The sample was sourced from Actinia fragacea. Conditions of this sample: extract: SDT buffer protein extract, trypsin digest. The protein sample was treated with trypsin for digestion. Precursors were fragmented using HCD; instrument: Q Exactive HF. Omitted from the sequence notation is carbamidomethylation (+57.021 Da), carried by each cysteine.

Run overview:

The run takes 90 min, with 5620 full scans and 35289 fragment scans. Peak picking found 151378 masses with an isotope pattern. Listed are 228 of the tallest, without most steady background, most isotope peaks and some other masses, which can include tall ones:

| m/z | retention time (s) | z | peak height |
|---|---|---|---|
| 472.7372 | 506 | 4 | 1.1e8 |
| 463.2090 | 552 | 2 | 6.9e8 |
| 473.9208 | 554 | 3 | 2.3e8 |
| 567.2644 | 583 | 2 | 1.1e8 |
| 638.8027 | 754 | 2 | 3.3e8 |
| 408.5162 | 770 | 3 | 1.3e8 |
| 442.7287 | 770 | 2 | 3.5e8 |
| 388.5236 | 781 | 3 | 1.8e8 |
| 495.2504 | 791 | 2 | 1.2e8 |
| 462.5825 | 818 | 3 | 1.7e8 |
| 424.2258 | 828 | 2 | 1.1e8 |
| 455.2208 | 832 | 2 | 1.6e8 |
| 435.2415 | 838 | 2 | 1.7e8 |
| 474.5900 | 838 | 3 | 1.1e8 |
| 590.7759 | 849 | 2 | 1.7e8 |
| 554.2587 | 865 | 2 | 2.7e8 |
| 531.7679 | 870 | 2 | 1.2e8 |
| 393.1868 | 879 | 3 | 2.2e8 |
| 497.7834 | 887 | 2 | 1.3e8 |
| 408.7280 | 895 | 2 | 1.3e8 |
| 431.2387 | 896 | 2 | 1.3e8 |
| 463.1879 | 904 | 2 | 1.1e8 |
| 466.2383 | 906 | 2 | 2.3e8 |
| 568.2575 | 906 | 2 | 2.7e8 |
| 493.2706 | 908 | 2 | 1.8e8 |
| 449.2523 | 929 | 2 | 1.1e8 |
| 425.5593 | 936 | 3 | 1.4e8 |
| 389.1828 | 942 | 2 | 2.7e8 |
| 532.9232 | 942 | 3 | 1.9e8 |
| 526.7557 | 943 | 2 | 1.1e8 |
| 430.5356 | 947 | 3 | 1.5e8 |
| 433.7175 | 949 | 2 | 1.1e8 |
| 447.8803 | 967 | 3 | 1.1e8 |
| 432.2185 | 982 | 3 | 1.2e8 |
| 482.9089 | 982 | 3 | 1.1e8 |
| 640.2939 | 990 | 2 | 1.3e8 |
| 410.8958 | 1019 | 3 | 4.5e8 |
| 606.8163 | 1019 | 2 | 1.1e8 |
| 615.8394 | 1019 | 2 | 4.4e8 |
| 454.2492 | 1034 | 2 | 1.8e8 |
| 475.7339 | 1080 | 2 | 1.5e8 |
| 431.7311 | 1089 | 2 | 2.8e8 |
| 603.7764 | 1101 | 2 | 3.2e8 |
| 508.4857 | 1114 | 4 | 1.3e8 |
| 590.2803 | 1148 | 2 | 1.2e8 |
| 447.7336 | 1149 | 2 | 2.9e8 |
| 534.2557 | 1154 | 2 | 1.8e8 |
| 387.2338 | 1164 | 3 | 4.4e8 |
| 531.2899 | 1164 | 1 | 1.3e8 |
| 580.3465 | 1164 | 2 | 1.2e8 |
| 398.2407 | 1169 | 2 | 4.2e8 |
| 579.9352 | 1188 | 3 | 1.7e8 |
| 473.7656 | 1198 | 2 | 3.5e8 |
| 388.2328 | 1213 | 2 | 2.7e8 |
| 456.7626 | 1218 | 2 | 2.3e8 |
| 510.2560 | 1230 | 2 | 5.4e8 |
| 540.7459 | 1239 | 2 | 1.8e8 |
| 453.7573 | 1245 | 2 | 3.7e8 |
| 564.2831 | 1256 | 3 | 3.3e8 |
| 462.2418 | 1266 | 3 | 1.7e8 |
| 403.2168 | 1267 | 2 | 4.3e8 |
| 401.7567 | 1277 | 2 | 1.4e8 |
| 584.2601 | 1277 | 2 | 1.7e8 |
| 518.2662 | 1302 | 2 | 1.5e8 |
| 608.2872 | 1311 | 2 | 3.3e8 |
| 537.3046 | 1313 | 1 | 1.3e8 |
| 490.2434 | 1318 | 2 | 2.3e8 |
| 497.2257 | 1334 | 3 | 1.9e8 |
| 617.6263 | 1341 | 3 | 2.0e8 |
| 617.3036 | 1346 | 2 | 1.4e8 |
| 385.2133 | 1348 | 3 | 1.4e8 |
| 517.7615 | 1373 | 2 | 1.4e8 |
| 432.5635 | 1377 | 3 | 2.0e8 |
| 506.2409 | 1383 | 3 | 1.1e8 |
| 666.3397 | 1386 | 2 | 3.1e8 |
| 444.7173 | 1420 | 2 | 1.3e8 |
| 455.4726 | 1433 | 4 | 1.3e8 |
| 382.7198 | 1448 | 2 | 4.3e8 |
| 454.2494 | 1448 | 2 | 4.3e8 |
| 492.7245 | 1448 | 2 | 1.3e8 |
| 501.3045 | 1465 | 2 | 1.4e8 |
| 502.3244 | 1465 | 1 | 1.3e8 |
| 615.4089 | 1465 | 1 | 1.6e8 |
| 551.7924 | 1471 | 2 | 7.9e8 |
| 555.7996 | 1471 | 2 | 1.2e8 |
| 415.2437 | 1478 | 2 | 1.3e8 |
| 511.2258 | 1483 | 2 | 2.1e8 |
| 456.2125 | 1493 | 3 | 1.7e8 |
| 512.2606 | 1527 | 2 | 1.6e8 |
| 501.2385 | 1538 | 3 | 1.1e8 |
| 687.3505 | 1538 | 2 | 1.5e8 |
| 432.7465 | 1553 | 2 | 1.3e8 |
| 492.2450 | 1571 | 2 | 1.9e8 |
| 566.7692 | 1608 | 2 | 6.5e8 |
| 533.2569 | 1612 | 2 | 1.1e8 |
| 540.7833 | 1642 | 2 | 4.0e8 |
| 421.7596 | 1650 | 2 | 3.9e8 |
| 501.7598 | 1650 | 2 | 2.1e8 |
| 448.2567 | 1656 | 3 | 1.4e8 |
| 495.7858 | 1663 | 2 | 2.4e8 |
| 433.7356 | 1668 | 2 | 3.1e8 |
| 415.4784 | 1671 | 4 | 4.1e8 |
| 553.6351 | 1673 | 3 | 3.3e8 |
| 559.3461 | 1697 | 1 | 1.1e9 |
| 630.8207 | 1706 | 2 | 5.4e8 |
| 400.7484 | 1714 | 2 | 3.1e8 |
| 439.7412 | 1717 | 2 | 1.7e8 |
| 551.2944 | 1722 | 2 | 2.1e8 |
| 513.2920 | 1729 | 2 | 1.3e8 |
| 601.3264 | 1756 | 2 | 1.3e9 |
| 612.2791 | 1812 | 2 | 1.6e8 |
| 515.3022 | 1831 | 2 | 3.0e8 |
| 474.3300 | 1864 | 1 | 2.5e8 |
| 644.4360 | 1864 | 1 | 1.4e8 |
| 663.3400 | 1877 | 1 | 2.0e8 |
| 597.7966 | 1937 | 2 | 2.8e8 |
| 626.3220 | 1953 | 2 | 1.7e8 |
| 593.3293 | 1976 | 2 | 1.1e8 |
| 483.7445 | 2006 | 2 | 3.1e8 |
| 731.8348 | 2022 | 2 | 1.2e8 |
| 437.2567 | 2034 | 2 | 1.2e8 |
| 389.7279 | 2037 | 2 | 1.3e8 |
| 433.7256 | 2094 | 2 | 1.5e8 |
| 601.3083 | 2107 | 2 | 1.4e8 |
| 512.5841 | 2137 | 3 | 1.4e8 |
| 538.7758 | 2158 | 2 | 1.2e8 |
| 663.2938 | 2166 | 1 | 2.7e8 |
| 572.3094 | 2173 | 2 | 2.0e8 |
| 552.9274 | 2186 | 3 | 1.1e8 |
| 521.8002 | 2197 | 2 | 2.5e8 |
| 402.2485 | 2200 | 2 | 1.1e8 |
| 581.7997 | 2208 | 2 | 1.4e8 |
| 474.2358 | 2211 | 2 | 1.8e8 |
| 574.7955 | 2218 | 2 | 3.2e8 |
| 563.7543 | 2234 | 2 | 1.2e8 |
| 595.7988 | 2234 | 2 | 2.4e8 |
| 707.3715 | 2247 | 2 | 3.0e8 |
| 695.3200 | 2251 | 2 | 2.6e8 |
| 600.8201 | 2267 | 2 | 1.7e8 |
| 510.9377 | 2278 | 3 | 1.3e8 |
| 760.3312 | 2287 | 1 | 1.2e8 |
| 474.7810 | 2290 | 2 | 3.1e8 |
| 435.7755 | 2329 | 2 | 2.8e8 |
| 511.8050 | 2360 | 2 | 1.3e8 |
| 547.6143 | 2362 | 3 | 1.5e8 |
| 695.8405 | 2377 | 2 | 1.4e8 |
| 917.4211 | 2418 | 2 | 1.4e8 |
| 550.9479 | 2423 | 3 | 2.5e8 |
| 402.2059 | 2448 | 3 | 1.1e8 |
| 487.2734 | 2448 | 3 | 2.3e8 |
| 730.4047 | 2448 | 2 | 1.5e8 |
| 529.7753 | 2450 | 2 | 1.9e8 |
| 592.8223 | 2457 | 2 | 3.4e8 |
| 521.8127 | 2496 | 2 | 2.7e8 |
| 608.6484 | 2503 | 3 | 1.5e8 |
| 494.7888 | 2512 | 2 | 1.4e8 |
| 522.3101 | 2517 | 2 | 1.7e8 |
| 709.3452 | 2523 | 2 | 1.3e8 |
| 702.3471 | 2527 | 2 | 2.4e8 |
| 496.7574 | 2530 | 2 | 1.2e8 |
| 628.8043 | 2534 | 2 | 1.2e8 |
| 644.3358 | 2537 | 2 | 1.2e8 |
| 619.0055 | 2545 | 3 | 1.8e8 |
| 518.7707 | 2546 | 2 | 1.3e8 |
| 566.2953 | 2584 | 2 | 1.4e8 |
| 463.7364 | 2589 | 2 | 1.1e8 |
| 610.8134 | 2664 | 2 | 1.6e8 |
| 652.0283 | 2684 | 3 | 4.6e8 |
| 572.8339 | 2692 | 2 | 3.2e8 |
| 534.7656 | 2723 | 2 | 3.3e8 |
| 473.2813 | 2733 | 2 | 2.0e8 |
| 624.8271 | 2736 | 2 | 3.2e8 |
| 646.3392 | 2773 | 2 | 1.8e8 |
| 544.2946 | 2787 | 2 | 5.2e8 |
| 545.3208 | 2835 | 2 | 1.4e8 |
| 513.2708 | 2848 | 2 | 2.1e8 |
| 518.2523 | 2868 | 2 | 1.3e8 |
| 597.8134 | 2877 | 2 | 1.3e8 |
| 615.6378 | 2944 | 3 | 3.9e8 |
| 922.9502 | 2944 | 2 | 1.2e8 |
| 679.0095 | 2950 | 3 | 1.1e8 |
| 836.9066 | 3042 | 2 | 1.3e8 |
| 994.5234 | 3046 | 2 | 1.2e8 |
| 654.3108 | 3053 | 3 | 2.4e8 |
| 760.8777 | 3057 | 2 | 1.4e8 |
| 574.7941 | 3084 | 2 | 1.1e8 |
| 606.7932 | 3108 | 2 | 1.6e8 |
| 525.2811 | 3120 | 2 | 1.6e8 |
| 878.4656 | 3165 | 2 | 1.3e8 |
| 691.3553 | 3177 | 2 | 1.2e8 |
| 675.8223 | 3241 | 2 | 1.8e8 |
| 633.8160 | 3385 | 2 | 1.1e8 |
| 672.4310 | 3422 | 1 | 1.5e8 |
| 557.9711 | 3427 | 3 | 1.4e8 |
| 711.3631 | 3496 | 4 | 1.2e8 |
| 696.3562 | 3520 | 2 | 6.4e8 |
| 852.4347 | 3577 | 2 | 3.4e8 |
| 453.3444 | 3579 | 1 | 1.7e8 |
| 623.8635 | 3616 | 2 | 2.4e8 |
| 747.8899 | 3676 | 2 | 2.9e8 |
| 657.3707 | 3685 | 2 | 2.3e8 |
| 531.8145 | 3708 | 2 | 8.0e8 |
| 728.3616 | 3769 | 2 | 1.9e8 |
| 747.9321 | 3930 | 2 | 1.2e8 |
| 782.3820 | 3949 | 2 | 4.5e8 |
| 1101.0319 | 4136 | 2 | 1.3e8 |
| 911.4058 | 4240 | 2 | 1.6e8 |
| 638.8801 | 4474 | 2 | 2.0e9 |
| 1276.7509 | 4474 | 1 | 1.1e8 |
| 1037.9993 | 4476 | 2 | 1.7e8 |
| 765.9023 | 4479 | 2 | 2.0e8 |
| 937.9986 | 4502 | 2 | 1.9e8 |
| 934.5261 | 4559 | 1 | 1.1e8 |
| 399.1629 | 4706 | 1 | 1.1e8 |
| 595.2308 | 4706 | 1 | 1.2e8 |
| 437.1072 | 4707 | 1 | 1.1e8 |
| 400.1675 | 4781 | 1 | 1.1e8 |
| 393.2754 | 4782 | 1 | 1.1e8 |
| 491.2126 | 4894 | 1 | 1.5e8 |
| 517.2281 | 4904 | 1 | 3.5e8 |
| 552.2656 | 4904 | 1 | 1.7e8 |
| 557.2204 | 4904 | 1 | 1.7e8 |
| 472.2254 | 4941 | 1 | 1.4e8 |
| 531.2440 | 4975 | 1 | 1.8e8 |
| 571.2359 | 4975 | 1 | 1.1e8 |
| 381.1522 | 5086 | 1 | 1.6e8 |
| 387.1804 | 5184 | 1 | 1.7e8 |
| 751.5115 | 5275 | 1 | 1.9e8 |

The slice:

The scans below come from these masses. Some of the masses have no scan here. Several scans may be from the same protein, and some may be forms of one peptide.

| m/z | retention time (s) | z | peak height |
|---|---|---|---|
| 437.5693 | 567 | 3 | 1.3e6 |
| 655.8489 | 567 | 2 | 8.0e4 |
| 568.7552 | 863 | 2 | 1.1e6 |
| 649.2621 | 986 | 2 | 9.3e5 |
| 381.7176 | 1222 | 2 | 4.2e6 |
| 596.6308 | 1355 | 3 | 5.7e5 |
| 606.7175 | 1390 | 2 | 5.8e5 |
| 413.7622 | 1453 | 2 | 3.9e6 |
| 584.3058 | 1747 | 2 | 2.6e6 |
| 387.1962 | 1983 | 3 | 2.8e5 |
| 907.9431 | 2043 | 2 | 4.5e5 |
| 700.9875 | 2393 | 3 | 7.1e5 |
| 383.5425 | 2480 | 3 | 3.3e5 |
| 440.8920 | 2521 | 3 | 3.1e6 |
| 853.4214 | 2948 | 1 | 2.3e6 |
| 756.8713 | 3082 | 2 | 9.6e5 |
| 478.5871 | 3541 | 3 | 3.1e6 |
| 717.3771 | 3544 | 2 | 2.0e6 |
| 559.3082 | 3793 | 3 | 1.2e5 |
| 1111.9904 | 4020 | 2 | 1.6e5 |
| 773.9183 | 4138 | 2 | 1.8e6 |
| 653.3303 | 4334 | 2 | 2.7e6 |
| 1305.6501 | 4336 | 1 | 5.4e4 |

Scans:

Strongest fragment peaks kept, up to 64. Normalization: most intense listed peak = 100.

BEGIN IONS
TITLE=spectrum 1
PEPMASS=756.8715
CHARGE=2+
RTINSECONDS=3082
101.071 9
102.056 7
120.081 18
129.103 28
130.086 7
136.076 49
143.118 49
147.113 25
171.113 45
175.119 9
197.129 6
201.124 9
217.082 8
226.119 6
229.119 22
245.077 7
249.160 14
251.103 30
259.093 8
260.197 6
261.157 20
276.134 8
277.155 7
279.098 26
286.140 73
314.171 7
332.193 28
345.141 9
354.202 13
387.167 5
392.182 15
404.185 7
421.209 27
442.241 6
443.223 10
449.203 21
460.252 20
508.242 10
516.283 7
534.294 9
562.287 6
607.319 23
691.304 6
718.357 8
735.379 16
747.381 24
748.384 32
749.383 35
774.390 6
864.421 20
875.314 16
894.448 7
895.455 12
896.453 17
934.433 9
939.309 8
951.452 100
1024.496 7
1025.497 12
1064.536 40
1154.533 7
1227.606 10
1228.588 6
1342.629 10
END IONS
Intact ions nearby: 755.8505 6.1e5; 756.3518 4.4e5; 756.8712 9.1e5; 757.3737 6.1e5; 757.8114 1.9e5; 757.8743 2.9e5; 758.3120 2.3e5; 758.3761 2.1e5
Proposed sequence: GLDYLSEQFQANK [0.99]
Source protein: Uncharacterized protein LOC116288165 isoform X2 (LOC116288165, A0A6P8H5N4, Actinia tenebrosa)
Ions assigned: 147.113 y1+, 261.157 y2+, 332.193 y3+, 460.252 y4+, 607.319 y5+, 735.379 y6+, 864.421 y7+, 951.452 y8+, 1064.536 y9+, 1227.606 y10+, 1342.629 y11+, 171.113 b2+, 286.140 b3+, 449.203 b4+, 562.287 b5+, 129.103 y1-H2O+, 130.086 y1-NH3+, 442.241 y4-H2O+, 443.223 y4-NH3+, 718.357 y6-NH3+, 934.433 y8-NH3+, 143.118 a2+, 421.209 a4+, 534.294 a5+, 201.124 internal LS, 217.082 internal SE, 229.119 internal LD, 249.160 internal YL-CO, 251.103 internal DY-CO, 276.134 internal QF, 277.155 internal YL, 279.098 internal DY, 345.141 internal SEQ, 392.182 internal LDY, 101.071 Imm-Q, 102.056 Imm-E, 120.081 Imm-F, 136.076 Imm-Y

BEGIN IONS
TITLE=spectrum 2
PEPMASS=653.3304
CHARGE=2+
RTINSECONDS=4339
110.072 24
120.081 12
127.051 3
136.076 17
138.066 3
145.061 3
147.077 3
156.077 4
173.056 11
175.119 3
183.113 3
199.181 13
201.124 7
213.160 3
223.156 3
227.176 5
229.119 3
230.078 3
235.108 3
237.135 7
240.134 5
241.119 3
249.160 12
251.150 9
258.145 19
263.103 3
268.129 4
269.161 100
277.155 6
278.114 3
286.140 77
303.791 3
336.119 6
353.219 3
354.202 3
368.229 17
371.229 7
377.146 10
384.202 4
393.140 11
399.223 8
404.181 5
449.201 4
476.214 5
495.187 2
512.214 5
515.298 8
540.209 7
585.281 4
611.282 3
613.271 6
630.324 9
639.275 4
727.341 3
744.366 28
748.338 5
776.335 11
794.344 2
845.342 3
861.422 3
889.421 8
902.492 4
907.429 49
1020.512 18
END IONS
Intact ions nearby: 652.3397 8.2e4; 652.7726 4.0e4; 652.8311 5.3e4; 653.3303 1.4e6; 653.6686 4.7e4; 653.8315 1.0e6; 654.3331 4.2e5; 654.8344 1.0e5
Proposed sequence: GDILYNDFVHL [0.99]
Source protein: Myosin regulatory light polypeptide 9-like (LOC116288977, A0A6P8H882, Actinia tenebrosa)
Ions assigned: 269.161 y2+, 368.229 y3+, 515.298 y4+, 630.324 y5+, 744.366 y6+, 907.429 y7+, 1020.512 y8+, 173.056 b2+, 286.140 b3+, 399.223 b4+, 251.150 y2-H2O+, 727.341 y6-NH3+, 889.421 y7-H2O+, 268.129 b3-H2O+, 145.061 a2+, 258.145 a3+, 371.229 a4+, 199.181 internal IL-CO, 201.124 internal DI-CO, 227.176 internal IL, 229.119 internal DI, 230.078 internal ND, 235.108 internal DF-CO, 237.135 internal VH, 249.160 internal LY-CO, 263.103 internal DF, 277.155 internal LY, 278.114 internal YN, 377.146 internal NDF, 384.202 internal FVH, 393.140 internal YND, 476.214 internal NDFV, 540.209 internal YNDF, 110.072 Imm-H, 120.081 Imm-F, 136.076 Imm-Y

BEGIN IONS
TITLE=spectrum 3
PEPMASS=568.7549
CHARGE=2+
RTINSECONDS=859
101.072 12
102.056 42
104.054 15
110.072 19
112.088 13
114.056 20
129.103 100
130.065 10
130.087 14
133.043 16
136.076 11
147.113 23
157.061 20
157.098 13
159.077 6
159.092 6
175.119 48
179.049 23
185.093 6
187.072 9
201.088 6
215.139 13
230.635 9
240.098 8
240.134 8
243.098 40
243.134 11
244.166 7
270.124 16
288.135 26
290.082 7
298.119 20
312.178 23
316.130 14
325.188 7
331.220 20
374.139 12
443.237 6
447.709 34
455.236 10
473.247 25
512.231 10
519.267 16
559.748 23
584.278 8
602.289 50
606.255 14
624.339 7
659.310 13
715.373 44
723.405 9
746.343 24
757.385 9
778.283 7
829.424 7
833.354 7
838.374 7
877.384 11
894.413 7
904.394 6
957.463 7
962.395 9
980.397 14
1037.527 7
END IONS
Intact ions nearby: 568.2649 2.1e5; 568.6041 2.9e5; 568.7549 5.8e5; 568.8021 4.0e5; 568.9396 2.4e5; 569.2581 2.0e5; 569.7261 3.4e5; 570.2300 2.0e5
Proposed sequence: (+42.01)-AEMSSEERR [0.99]
Source protein: Glycine-rich RNA-binding protein 10-like (LOC116292892, A0A6P8HU01, Actinia tenebrosa)
Ions assigned: 175.119 y1+, 331.220 y2+, 894.413 y7+, 447.709 y7++, 512.231 y8++, 114.056 b1+, 243.098 b2+, 374.139 b3+, 962.395 b8+, 443.237 y3-NH3+, 659.310 y5-NH3+, 746.343 y6-NH3+, 877.384 y7-NH3+, 559.748 p-H2O++, 102.056 Imm-E, 104.054 Imm-M, 112.088 Imm-R-NH3

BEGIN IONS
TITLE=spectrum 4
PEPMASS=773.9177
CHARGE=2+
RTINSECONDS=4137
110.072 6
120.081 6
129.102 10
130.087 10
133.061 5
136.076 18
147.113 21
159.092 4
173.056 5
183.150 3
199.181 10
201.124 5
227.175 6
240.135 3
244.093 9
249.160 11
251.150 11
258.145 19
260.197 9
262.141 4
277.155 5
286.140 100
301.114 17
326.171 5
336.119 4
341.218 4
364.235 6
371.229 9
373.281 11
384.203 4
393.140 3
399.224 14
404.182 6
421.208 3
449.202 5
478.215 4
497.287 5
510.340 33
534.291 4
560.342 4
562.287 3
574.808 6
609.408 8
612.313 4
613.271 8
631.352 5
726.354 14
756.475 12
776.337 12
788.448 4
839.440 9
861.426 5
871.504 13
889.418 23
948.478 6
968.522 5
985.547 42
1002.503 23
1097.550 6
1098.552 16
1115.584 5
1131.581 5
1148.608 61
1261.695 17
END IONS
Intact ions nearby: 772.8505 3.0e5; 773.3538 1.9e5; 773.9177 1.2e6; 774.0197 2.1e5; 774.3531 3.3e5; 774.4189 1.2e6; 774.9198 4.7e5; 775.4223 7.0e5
Against scan 2, this peptide measures about 241.17 Da heavier. Recurring here: scan 2's b2+, b3+ and b4+. Shifted by that mass: that scan's y2+ to 510.340 (y4+ here), y3+ to 609.408 (y5+ here), y4+ to 756.475 (y6+ here), y5+ to 871.504 (y7+ here), y6+ to 985.547 (y8+ here).
Proposed sequence: GDILYNDFVHLIK [0.99]
Source protein: Myosin regulatory light polypeptide 9-like (LOC116288977, A0A6P8H882, Actinia tenebrosa)
Ions assigned: 147.113 y1+, 260.197 y2+, 373.281 y3+, 510.340 y4+, 609.408 y5+, 756.475 y6+, 871.504 y7+, 985.547 y8+, 1148.608 y9+, 574.808 y9++, 1261.695 y10+, 631.352 y10++, 173.056 b2+, 286.140 b3+, 399.224 b4+, 562.287 b5+, 129.102 y1-H2O+, 130.087 y1-NH3+, 968.522 y8-NH3+, 1131.581 y9-NH3+, 258.145 a3+, 371.229 a4+, 534.291 a5+, 199.181 internal IL-CO, 227.175 internal IL, 249.160 internal LY-CO, 251.150 internal HL, 277.155 internal LY, 364.235 internal HLI, 384.203 internal FVH, 393.140 internal YND, 497.287 internal FVHL, 110.072 Imm-H, 120.081 Imm-F, 136.076 Imm-Y

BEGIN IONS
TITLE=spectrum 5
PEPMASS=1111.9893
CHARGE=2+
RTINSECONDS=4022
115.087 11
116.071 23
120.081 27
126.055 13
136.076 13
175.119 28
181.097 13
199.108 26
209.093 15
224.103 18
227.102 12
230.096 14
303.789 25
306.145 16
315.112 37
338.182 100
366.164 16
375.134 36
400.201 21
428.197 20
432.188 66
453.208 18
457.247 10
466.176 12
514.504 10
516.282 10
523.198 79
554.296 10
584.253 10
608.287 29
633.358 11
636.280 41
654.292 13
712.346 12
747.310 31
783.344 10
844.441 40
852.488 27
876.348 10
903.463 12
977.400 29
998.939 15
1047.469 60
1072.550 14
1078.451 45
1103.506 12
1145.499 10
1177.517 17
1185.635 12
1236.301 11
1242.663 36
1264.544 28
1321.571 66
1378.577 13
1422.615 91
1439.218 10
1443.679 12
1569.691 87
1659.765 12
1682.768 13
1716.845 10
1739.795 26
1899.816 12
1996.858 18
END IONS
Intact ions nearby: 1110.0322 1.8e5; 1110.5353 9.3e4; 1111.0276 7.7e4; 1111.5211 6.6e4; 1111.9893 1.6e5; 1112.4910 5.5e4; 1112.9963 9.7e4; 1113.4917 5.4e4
Proposed sequence: EPPCGLFTGSVTTEYMDYR [0.99]
Source protein: Uncharacterized protein LOC116288165 isoform X2 (LOC116288165, A0A6P8H5N4, Actinia tenebrosa)
Ions assigned: 175.119 y1+, 338.182 y2+, 453.208 y3+, 584.253 y4+, 747.310 y5+, 876.348 y6+, 977.400 y7+, 1078.451 y8+, 1177.517 y9+, 1264.544 y10+, 1321.571 y11+, 1422.615 y12+, 1569.691 y13+, 1682.768 y14+, 1739.795 y15+, 1899.816 y16+, 1996.858 y17+, 998.939 y17++, 1047.469 y18++, 227.102 b2+, 654.292 b6+, 209.093 b2-H2O+, 306.145 b3-H2O+, 466.176 b4-H2O+, 523.198 b5-H2O+, 636.280 b6-H2O+, 783.344 b7-H2O+, 199.108 a2+, 315.112 internal PCG, 428.197 internal PCGL, 120.081 Imm-F, 136.076 Imm-Y

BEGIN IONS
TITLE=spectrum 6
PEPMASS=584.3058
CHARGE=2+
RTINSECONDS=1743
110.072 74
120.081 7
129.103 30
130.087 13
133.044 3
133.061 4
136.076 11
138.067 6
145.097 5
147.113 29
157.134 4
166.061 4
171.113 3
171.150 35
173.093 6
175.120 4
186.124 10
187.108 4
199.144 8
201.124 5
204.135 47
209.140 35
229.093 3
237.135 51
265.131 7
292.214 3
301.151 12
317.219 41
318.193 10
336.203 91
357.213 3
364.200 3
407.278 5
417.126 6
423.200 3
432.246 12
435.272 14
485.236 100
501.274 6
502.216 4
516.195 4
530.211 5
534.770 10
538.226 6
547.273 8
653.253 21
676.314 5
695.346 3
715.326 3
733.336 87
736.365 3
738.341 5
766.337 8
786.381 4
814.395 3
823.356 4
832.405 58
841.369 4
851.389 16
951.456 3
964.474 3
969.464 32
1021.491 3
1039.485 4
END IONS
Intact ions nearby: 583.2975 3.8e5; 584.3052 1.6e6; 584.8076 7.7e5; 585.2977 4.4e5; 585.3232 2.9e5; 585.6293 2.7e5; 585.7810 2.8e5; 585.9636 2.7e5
Proposed sequence: VVHVGEDDLGK [0.99]
Source protein: Superoxide dismutase [Cu-Zn] (LOC116305326, A0A6P8IYQ1, Actinia tenebrosa)
Ions assigned: 147.113 y1+, 204.135 y2+, 317.219 y3+, 432.246 y4+, 547.273 y5+, 676.314 y6+, 733.336 y7+, 832.405 y8+, 969.464 y9+, 485.236 y9++, 534.770 y10++, 199.144 b2+, 336.203 b3+, 435.272 b4+, 736.365 b7+, 851.389 b8+, 964.474 b9+, 1021.491 b10+, 129.103 y1-H2O+, 130.087 y1-NH3+, 186.124 y2-H2O+, 187.108 y2-NH3+, 715.326 y7-H2O+, 814.395 y8-H2O+, 951.456 y9-H2O+, 318.193 b3-H2O+, 171.150 a2+, 407.278 a4+, 171.113 internal LG, 209.140 internal VH-CO, 237.135 internal VH, 417.126 internal GEDD, 423.200 internal HVGE, 110.072 Imm-H

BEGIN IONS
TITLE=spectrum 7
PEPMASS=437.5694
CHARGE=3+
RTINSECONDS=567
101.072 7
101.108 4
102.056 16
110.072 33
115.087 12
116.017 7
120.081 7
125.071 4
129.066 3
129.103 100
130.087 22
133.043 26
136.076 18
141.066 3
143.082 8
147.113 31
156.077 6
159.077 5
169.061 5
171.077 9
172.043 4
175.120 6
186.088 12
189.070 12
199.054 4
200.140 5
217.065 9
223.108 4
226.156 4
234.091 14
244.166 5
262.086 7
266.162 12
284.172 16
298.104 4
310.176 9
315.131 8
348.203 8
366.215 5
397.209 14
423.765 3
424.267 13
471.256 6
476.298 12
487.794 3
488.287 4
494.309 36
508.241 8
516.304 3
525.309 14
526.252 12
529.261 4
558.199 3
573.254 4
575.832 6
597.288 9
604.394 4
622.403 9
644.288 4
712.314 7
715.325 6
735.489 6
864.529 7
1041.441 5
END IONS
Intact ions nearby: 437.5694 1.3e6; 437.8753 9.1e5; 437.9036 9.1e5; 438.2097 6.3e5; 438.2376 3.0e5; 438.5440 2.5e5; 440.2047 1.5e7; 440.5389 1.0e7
Proposed sequence: CTGQELKPLHK [0.99]
Source protein: Protein DEK-like (LOC116304107, A0A6P8ITV5, Actinia tenebrosa)
Ions assigned: 147.113 y1+, 284.172 y2+, 494.309 y4+, 622.403 y5+, 735.489 y6+, 864.529 y7+, 525.309 y9++, 575.832 y10++, 262.086 b2+, 129.103 y1-H2O+, 130.087 y1-NH3+, 266.162 y2-H2O+, 476.298 y4-H2O+, 423.765 y7-H2O++, 487.794 y8-H2O++, 488.287 y8-NH3++, 516.304 y9-H2O++, 558.199 b5-H2O+, 133.043 a1+, 234.091 a2+, 315.131 internal GQE, 348.203 internal PLH, 101.072 Imm-Q, 101.108 Imm-K, 102.056 Imm-E, 110.072 Imm-H
Probable second peptide in the scan: AAKAEEDAESYK (3+), giving 143.082 b2+, 310.176 y2+, 397.209 y3+, 471.256 b5+, 526.252 y4+, 597.288 y5+, 712.314 y6+, 715.325 b7+, 1041.441 y9+

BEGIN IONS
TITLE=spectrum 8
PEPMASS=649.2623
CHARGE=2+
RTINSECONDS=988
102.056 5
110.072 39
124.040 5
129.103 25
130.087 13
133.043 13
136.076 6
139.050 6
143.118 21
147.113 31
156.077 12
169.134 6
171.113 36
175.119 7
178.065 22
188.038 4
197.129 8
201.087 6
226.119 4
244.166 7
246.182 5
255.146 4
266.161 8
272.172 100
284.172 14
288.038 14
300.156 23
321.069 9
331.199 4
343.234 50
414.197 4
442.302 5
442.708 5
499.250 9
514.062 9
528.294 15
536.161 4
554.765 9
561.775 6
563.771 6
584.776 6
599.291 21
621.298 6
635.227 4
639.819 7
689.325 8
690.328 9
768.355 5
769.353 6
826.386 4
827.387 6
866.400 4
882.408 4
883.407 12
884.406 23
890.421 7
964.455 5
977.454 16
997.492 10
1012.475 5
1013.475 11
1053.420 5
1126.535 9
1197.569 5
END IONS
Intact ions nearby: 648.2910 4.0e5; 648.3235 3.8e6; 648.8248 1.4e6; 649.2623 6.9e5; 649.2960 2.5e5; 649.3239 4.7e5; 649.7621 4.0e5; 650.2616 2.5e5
Proposed sequence: CCSGCCAVPVK [0.99]
Source protein: WAP four-disulfide core domain protein 2-like (LOC116302581, A0A6P8IMH7, Actinia tenebrosa)
Ions assigned: 147.113 y1+, 246.182 y2+, 343.234 y3+, 442.302 y4+, 890.421 y8+, 977.454 y9+, 321.069 b2+, 129.103 y1-H2O+, 130.087 y1-NH3+, 133.043 a1+

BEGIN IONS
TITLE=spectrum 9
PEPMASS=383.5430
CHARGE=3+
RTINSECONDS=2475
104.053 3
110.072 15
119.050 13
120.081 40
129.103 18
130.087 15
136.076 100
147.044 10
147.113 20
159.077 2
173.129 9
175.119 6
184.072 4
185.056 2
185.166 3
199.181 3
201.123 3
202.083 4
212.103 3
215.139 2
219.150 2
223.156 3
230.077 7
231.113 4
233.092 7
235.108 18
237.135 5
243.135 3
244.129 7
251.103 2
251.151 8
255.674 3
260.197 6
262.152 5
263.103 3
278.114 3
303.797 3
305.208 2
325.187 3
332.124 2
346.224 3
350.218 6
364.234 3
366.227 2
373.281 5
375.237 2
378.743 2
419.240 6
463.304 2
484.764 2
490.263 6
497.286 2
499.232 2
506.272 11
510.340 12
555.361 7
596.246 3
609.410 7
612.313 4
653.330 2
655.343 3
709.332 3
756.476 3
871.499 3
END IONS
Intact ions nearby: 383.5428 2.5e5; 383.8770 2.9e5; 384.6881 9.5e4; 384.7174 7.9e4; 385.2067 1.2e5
Compared with scan 4, the neutral mass is about 398.21 Da lighter. Recurring here: that scan's y1+, y2+, y3+, y4+, y5+, y6+ and y7+.
Proposed sequence: YNDFVHLIK [0.99]
Source protein: Myosin regulatory light polypeptide 9-like (LOC116288977, A0A6P8H882, Actinia tenebrosa)
Ions assigned: 147.113 y1+, 260.197 y2+, 373.281 y3+, 510.340 y4+, 255.674 y4++, 609.410 y5+, 305.208 y5++, 756.476 y6+, 378.743 y6++, 871.499 y7+, 278.114 b2+, 129.103 y1-H2O+, 130.087 y1-NH3+, 484.764 y8-NH3++, 202.083 internal ND-CO, 223.156 internal HL-CO, 230.077 internal ND, 235.108 internal DF-CO, 237.135 internal VH, 251.151 internal HL, 263.103 internal DF, 350.218 internal VHL, 364.234 internal HLI, 463.304 internal VHLI, 497.286 internal FVHL, 499.232 internal DFVH, 110.072 Imm-H, 120.081 Imm-F, 136.076 Imm-Y

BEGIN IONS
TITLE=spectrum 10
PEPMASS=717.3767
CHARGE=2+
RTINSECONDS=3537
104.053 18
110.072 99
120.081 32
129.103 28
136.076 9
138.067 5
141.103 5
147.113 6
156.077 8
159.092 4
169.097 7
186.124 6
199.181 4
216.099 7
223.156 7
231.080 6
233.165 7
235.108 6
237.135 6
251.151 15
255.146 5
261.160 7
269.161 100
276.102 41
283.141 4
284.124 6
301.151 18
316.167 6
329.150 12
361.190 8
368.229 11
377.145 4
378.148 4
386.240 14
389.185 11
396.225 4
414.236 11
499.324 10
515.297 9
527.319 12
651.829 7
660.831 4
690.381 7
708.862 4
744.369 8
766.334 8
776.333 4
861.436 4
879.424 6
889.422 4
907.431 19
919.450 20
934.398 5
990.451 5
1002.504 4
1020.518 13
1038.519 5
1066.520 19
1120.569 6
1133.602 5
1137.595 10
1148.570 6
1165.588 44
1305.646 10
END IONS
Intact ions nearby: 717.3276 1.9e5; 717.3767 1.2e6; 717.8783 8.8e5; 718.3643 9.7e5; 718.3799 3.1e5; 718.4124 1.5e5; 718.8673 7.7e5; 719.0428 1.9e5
Compared with scan 2, the neutral mass is about 128.09 Da heavier. The peaks in common include scan 2's y2+, y3+, y4+, y6+, y7+ and y8+. Moved by the same mass: scan 2's b2+ to 301.151 (b3+ here), b3+ to 414.236 (b4+ here), b4+ to 527.319 (b5+ here).
Proposed sequence: KGDILYNDFVHL [0.99]
Source protein: Myosin regulatory light polypeptide 9-like (LOC116288977, A0A6P8H882, Actinia tenebrosa)
Ions assigned: 269.161 y2+, 368.229 y3+, 515.297 y4+, 744.369 y6+, 907.431 y7+, 1020.518 y8+, 1133.602 y9+, 1305.646 y11+, 186.124 b2+, 301.151 b3+, 414.236 b4+, 527.319 b5+, 690.381 b6+, 919.450 b8+, 1066.520 b9+, 1165.588 b10+, 651.829 b11++, 251.151 y2-H2O+, 889.422 y7-H2O+, 1002.504 y8-H2O+, 169.097 b2-NH3+, 283.141 b3-H2O+, 284.124 b3-NH3+, 396.225 b4-H2O+, 1148.570 b10-NH3+, 386.240 a4+, 499.324 a5+, 1137.595 a10+, 708.862 p-NH3++, 237.135 internal VH, 377.145 internal NDF, 110.072 Imm-H, 120.081 Imm-F, 136.076 Imm-Y

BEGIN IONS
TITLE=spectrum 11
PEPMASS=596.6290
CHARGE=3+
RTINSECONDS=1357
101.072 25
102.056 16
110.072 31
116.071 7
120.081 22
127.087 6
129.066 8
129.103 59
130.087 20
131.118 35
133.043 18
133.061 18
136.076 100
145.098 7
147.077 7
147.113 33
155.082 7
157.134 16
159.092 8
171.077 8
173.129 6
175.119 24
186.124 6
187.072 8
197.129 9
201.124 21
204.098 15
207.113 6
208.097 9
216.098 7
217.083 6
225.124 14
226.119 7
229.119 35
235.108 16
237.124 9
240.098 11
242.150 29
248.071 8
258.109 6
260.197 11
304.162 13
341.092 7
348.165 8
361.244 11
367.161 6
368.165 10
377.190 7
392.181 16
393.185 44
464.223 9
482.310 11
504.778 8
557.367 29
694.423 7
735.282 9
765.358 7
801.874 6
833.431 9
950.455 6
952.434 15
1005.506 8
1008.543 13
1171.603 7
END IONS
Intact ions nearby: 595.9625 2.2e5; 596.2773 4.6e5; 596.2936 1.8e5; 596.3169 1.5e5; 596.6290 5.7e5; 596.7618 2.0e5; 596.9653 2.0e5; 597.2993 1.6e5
Proposed sequence: LQQSCYGEQHPVTLK [0.95]
Source protein: Uncharacterized protein LOC116294899 (LOC116294899, A0A6P8HT91, Actinia tenebrosa)
Ions assigned: 147.113 y1+, 260.197 y2+, 361.244 y3+, 557.367 y5+, 694.423 y6+, 1008.543 y9+, 504.778 y9++, 1171.603 y10+, 242.150 b2+, 129.103 y1-H2O+, 130.087 y1-NH3+, 765.358 y13-NH3++, 225.124 b2-NH3+, 101.072 Imm-Q, 102.056 Imm-E, 110.072 Imm-H, 133.043 Imm-C(cam), 136.076 Imm-Y

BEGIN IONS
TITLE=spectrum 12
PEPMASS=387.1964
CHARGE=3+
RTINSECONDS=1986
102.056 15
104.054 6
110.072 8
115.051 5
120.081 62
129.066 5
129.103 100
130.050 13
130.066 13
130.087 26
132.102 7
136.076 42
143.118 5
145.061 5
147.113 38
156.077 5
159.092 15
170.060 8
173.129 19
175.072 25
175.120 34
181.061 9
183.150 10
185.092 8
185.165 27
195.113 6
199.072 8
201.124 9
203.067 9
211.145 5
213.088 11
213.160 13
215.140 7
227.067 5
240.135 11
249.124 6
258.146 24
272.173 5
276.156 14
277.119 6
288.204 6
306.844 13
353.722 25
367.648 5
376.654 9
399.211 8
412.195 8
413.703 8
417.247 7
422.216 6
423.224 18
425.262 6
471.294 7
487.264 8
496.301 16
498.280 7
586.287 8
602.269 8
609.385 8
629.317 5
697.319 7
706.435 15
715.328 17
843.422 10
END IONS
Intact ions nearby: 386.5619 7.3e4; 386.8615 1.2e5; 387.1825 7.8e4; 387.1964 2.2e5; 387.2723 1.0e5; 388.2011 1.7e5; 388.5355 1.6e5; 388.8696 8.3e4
Proposed sequence: DSLKEYFEK via the M+1 peak [0.99]
Source protein: a variant or close relative of Glycine-rich RNA-binding protein 10-like (LOC116292892, A0A6P8HU01, Actinia tenebrosa)
Ions assigned: 147.113 y1+, 276.156 y2+, 423.224 y3+, 586.287 y4+, 715.328 y5+, 843.422 y6+, 422.216 y6++, 203.067 b2+, 129.103 y1-H2O+, 130.087 y1-NH3+, 258.146 y2-H2O+, 130.066 y2-NH3++, 697.319 y5-H2O+, 413.703 y6-NH3++, 175.072 a2+, 102.056 Imm-E, 120.081 Imm-F, 136.076 Imm-Y

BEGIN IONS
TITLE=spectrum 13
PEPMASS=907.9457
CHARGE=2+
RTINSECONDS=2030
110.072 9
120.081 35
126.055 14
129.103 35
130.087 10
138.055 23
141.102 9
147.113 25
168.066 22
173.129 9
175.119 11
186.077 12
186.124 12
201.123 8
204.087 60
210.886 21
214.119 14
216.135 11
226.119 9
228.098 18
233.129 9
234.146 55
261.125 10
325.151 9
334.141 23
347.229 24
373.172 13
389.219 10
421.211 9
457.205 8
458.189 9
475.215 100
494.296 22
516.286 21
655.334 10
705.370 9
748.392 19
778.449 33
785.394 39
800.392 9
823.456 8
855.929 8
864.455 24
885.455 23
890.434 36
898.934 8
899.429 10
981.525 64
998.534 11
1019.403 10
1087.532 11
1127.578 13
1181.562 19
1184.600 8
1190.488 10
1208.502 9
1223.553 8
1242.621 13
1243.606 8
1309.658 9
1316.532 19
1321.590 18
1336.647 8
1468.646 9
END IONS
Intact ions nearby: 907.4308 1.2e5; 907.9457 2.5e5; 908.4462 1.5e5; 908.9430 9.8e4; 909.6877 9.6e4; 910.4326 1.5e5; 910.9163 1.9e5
Proposed sequence: GSTPYKENDESIFISK [0.99]
Source protein: Protein scribble homolog (LOC116293185, A0A6P8HJ82, Actinia tenebrosa)
Ions assigned: 147.113 y1+, 234.146 y2+, 347.229 y3+, 494.296 y4+, 823.456 y7+, 1181.562 y10+, 1309.658 y11+, 655.334 y11++, 785.394 y13++, 1208.502 b11+, 1321.590 b12+, 1468.646 b13+, 129.103 y1-H2O+, 130.087 y1-NH3+, 216.135 y2-H2O+, 228.098 b3-H2O+, 325.151 b4-H2O+, 1190.488 b11-H2O+, 898.934 p-H2O++, 899.429 p-NH3++, 389.219 internal PYK, 421.211 internal YKE, 120.081 Imm-F

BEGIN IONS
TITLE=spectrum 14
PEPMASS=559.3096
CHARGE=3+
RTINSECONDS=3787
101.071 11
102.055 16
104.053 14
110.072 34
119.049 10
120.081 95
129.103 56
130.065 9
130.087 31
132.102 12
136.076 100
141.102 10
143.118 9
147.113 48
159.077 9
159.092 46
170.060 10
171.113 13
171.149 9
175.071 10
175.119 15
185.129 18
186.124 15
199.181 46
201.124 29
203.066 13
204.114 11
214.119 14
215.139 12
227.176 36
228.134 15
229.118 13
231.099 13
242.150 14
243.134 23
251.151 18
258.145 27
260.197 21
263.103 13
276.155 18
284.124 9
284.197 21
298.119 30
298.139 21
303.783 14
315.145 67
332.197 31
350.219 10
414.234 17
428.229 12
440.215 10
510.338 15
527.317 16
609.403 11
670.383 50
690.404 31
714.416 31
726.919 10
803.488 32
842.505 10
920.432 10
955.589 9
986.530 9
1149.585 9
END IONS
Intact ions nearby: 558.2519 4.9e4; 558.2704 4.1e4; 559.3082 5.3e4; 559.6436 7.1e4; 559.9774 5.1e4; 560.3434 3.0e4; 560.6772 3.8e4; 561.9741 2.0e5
Compared with scan 4, the neutral mass is about 129.09 Da heavier. The peaks in common include scan 4's y1+, y2+, y4+ and y5+.
Proposed sequence: KGDILYN(+0.98)DFVHLIK [0.95]
Source protein: Myosin regulatory light polypeptide 9-like (LOC116288977, A0A6P8H882, Actinia tenebrosa)
Ions assigned: 147.113 y1+, 260.197 y2+, 510.338 y4+, 609.403 y5+, 986.530 y8+, 1149.585 y9+, 186.124 b2+, 414.234 b4+, 527.317 b5+, 920.432 b8+, 129.103 y1-H2O+, 130.087 y1-NH3+, 284.124 b3-NH3+, 350.219 internal VHL, 110.072 Imm-H, 120.081 Imm-F, 136.076 Imm-Y

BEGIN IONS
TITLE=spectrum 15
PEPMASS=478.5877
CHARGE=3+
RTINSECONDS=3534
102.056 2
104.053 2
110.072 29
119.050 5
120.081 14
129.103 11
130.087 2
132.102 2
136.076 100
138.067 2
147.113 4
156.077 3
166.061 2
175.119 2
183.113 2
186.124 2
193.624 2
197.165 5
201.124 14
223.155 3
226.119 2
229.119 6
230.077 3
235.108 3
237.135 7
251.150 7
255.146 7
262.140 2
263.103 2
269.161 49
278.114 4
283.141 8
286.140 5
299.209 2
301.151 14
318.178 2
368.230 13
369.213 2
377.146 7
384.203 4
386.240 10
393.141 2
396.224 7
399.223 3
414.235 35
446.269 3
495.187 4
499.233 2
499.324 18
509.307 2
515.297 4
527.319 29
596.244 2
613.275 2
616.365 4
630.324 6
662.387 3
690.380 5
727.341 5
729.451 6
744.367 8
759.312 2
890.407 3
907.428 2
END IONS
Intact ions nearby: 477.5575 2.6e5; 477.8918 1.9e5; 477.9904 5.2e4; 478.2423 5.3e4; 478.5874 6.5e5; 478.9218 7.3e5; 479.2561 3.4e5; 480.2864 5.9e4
The same neutral mass as scan 10, in a different charge state and at about the same time. The peaks in common include that scan's b4+, b5+, b6+, y2+, y3+, y4+, y6+ and y7+.
Proposed sequence: KGDILYNDFVHL [0.99]
Source protein: Myosin regulatory light polypeptide 9-like (LOC116288977, A0A6P8H882, Actinia tenebrosa)
Ions assigned: 132.102 y1+, 269.161 y2+, 368.230 y3+, 515.297 y4+, 630.324 y5+, 744.367 y6+, 907.428 y7+, 186.124 b2+, 301.151 b3+, 414.235 b4+, 527.319 b5+, 690.380 b6+, 251.150 y2-H2O+, 727.341 y6-NH3+, 890.407 y7-NH3+, 283.141 b3-H2O+, 396.224 b4-H2O+, 509.307 b5-H2O+, 386.240 a4+, 499.324 a5+, 662.387 a6+, 201.124 internal DI-CO, 229.119 internal DI, 230.077 internal ND, 235.108 internal DF-CO, 237.135 internal VH, 263.103 internal DF, 278.114 internal YN, 286.140 internal GDI, 377.146 internal NDF, 384.203 internal FVH, 393.141 internal YND, 399.223 internal GDIL, 499.233 internal DFVH, 110.072 Imm-H, 120.081 Imm-F, 136.076 Imm-Y

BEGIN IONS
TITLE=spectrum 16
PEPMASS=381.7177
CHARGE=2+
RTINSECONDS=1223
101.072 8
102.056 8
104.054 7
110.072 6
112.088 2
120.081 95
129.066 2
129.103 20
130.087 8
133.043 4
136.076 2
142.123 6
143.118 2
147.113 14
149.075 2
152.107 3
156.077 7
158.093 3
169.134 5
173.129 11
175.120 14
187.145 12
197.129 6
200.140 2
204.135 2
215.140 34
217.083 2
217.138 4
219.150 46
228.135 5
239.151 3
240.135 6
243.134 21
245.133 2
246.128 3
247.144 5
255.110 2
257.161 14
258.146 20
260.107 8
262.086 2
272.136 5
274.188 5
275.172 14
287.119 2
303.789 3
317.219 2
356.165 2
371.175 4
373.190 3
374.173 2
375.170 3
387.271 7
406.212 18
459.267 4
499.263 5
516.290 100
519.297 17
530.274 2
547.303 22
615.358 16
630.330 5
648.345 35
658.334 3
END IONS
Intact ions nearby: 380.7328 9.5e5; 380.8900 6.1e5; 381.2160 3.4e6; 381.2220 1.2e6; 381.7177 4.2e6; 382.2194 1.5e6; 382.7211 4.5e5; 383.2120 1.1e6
Proposed sequence: FVGGLNR [0.95]
Source protein: Glycine-rich RNA-binding protein 10-like (LOC116292892, A0A6P8HU01, Actinia tenebrosa)
Ions assigned: 175.120 y1+, 459.267 y4+, 516.290 y5+, 615.358 y6+, 247.144 b2+, 158.093 y1-NH3+, 272.136 y2-NH3+, 499.263 y5-NH3+, 219.150 a2+, 200.140 internal LN-CO, 228.135 internal LN, 112.088 Imm-R-NH3, 120.081 Imm-F

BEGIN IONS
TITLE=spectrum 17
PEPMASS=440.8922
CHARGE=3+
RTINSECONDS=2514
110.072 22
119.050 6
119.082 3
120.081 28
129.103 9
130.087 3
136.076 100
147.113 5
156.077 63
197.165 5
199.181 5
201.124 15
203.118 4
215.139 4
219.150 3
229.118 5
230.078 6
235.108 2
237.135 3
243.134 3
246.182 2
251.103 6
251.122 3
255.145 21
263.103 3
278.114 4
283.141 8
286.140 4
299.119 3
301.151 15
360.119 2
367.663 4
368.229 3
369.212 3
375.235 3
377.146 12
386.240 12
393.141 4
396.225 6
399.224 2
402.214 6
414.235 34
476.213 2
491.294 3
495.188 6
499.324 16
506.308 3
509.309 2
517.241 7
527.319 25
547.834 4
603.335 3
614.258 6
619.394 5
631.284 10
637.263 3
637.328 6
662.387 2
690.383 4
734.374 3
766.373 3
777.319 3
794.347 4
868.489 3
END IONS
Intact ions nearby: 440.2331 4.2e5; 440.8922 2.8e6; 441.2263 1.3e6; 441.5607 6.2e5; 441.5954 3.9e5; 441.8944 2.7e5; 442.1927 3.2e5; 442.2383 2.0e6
Compared with scan 10, the neutral mass is about 113.08 Da lighter. Recurring here: that scan's b3+, b4+, b5+ and b6+. Shifted by that mass: that scan's y2+ to 156.077 (y1+ here), y3+ to 255.145 (y2+ here), y4+ to 402.214 (y3+ here), y6+ to 631.284 (y5+ here), y7+ to 794.347 (y6+ here).
Proposed sequence: KGDILYNDFVH [0.99]
Source protein: Myosin regulatory light polypeptide 9-like (LOC116288977, A0A6P8H882, Actinia tenebrosa)
Ions assigned: 156.077 y1+, 255.145 y2+, 402.214 y3+, 517.241 y4+, 631.284 y5+, 794.347 y6+, 301.151 b3+, 414.235 b4+, 527.319 b5+, 690.383 b6+, 237.135 y2-H2O+, 614.258 y5-NH3+, 777.319 y6-NH3+, 283.141 b3-H2O+, 396.225 b4-H2O+, 509.309 b5-H2O+, 386.240 a4+, 499.324 a5+, 662.387 a6+, 201.124 internal DI-CO, 229.118 internal DI, 230.078 internal ND, 235.108 internal DF-CO, 263.103 internal DF, 278.114 internal YN, 286.140 internal GDI, 377.146 internal NDF, 393.141 internal YND, 399.224 internal GDIL, 476.213 internal NDFV, 110.072 Imm-H, 120.081 Imm-F, 136.076 Imm-Y

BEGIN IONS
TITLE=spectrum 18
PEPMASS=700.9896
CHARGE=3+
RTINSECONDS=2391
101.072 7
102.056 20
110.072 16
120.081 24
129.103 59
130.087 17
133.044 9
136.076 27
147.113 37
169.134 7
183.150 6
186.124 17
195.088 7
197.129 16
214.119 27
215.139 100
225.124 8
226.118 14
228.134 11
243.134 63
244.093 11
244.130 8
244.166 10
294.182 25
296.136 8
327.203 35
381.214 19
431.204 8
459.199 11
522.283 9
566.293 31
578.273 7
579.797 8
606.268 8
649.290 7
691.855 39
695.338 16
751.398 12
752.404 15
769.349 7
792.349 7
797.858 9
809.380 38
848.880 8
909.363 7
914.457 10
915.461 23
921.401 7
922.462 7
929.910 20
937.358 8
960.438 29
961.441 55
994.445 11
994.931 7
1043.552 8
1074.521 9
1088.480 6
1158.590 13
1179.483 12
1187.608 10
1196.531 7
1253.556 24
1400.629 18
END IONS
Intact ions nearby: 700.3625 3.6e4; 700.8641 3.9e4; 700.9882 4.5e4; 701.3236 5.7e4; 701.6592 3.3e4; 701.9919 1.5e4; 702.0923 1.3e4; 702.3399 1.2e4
Proposed sequence: LEYTGHFGGGCINEGQSFK [0.99]
Source protein: protein-ribulosamine 3-kinase (LOC116288769, A0A6P8H884, Actinia tenebrosa)
Ions assigned: 147.113 y1+, 294.182 y2+, 381.214 y3+, 566.293 y5+, 695.338 y6+, 809.380 y7+, 922.462 y8+, 1196.531 y11+, 1253.556 y12+, 1400.629 y13+, 769.349 y14++, 797.858 y15++, 929.910 y17++, 243.134 b2+, 1179.483 b11+, 129.103 y1-H2O+, 130.087 y1-NH3+, 792.349 y7-NH3+, 921.401 y17-NH3++, 225.124 b2-H2O+, 215.139 a2+, 195.088 internal GH, 228.134 internal IN, 244.093 internal NE, 296.136 internal TGH, 459.199 internal YTGH, 101.072 Imm-Q, 102.056 Imm-E, 110.072 Imm-H, 120.081 Imm-F, 133.044 Imm-C(cam), 136.076 Imm-Y

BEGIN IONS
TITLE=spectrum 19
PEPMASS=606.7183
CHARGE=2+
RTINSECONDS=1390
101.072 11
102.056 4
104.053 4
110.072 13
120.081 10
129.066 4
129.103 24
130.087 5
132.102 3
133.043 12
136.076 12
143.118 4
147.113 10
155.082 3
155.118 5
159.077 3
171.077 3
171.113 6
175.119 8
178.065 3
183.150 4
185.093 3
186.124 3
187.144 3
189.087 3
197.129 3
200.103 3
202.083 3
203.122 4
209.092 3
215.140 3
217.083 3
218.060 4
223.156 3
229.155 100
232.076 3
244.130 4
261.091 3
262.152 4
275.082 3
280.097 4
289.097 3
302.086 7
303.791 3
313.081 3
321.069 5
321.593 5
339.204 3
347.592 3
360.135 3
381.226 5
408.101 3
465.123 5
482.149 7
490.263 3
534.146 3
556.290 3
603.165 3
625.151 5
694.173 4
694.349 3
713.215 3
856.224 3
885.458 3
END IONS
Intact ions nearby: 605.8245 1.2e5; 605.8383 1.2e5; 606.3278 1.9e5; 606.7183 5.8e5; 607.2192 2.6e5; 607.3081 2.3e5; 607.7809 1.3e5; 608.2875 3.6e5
Proposed sequence: CCSGCCAQPI [0.99]
Source protein: WAP four-disulfide core domain protein 2-like (LOC116302581, A0A6P8IMH7, Actinia tenebrosa)
Ions assigned: 132.102 y1+, 229.155 y2+, 321.069 b2+, 408.101 b3+, 465.123 b4+, 625.151 b5+, 856.224 b7+, 339.204 y3-H2O+, 133.043 a1+, 360.135 internal CAQ, 101.072 Imm-Q

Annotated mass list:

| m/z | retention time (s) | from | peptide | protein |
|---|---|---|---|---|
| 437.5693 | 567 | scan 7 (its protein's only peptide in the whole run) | CTGQELKPLHK | Protein DEK-like (A0A6P8ITV5) (rests on one peptide) |
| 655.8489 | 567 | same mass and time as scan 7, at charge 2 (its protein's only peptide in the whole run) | CTGQELKPLHK | Protein DEK-like (A0A6P8ITV5) (rests on one peptide) |
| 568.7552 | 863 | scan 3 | (+42.01)-AEMSSEERR | Glycine-rich RNA-binding protein 10-like (A0A6P8HU01) |
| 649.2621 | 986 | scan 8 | CCSGCCAVPVK | WAP four-disulfide core domain protein 2-like (A0A6P8IMH7) |
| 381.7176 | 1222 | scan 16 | FVGGLNR | Glycine-rich RNA-binding protein 10-like (A0A6P8HU01) |
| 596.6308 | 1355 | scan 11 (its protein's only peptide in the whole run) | LQQSCYGEQHPVTLK | Uncharacterized protein LOC116294899 (A0A6P8HT91) (rests on one peptide) |
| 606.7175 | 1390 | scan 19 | CCSGCCAQPI | WAP four-disulfide core domain protein 2-like (A0A6P8IMH7) |
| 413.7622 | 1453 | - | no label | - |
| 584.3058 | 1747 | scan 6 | VVHVGEDDLGK | Superoxide dismutase [Cu-Zn] (A0A6P8IYQ1) |
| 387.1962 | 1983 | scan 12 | DSLKEYFEK via the M+1 peak | a variant or close relative of Glycine-rich RNA-binding protein 10-like (A0A6P8HU01) |
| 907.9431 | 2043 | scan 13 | GSTPYKENDESIFISK | Protein scribble homolog (A0A6P8HJ82) |
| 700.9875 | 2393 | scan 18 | LEYTGHFGGGCINEGQSFK | protein-ribulosamine 3-kinase (A0A6P8H884) |
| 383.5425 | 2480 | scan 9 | YNDFVHLIK | Myosin regulatory light polypeptide 9-like (A0A6P8H882) |
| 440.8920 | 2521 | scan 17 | KGDILYNDFVH | Myosin regulatory light polypeptide 9-like (A0A6P8H882) |
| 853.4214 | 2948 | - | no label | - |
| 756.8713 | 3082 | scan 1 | GLDYLSEQFQANK | Uncharacterized protein LOC116288165 isoform X2 (A0A6P8H5N4) |
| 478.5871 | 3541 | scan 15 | KGDILYNDFVHL | Myosin regulatory light polypeptide 9-like (A0A6P8H882) |
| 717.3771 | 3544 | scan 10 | KGDILYNDFVHL | Myosin regulatory light polypeptide 9-like (A0A6P8H882) |
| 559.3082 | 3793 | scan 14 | KGDILYN(+0.98)DFVHLIK | Myosin regulatory light polypeptide 9-like (A0A6P8H882) |
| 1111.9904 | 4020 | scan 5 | EPPCGLFTGSVTTEYMDYR | Uncharacterized protein LOC116288165 isoform X2 (A0A6P8H5N4) |
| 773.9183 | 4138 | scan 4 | GDILYNDFVHLIK | Myosin regulatory light polypeptide 9-like (A0A6P8H882) |
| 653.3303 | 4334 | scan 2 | GDILYNDFVHL | Myosin regulatory light polypeptide 9-like (A0A6P8H882) |
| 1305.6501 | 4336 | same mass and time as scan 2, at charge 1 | GDILYNDFVHL | Myosin regulatory light polypeptide 9-like (A0A6P8H882) |

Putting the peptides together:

- Scans 1 and 5: 2 peptides of Uncharacterized protein LOC116288165 isoform X2 (LOC116288165, A0A6P8H5N4, Actinia tenebrosa). These scans cover residues 66-78 and 172-190 of its 265 residues.
- Scans 2, 4, 9, 10, 14, 15 and 17: 6 peptides of Myosin regulatory light polypeptide 9-like (LOC116288977, A0A6P8H882, Actinia tenebrosa). These scans cover residues 153-166 of its 172 residues.
- Scans 3, 12 and 16: 3 peptides of Glycine-rich RNA-binding protein 10-like (LOC116292892, A0A6P8HU01, Actinia tenebrosa) or of its close relatives.
- Scans 8 and 19: 2 peptides of WAP four-disulfide core domain protein 2-like (LOC116302581, A0A6P8IMH7, Actinia tenebrosa). These scans cover residues 55-65 and 94-103 of its 103 residues.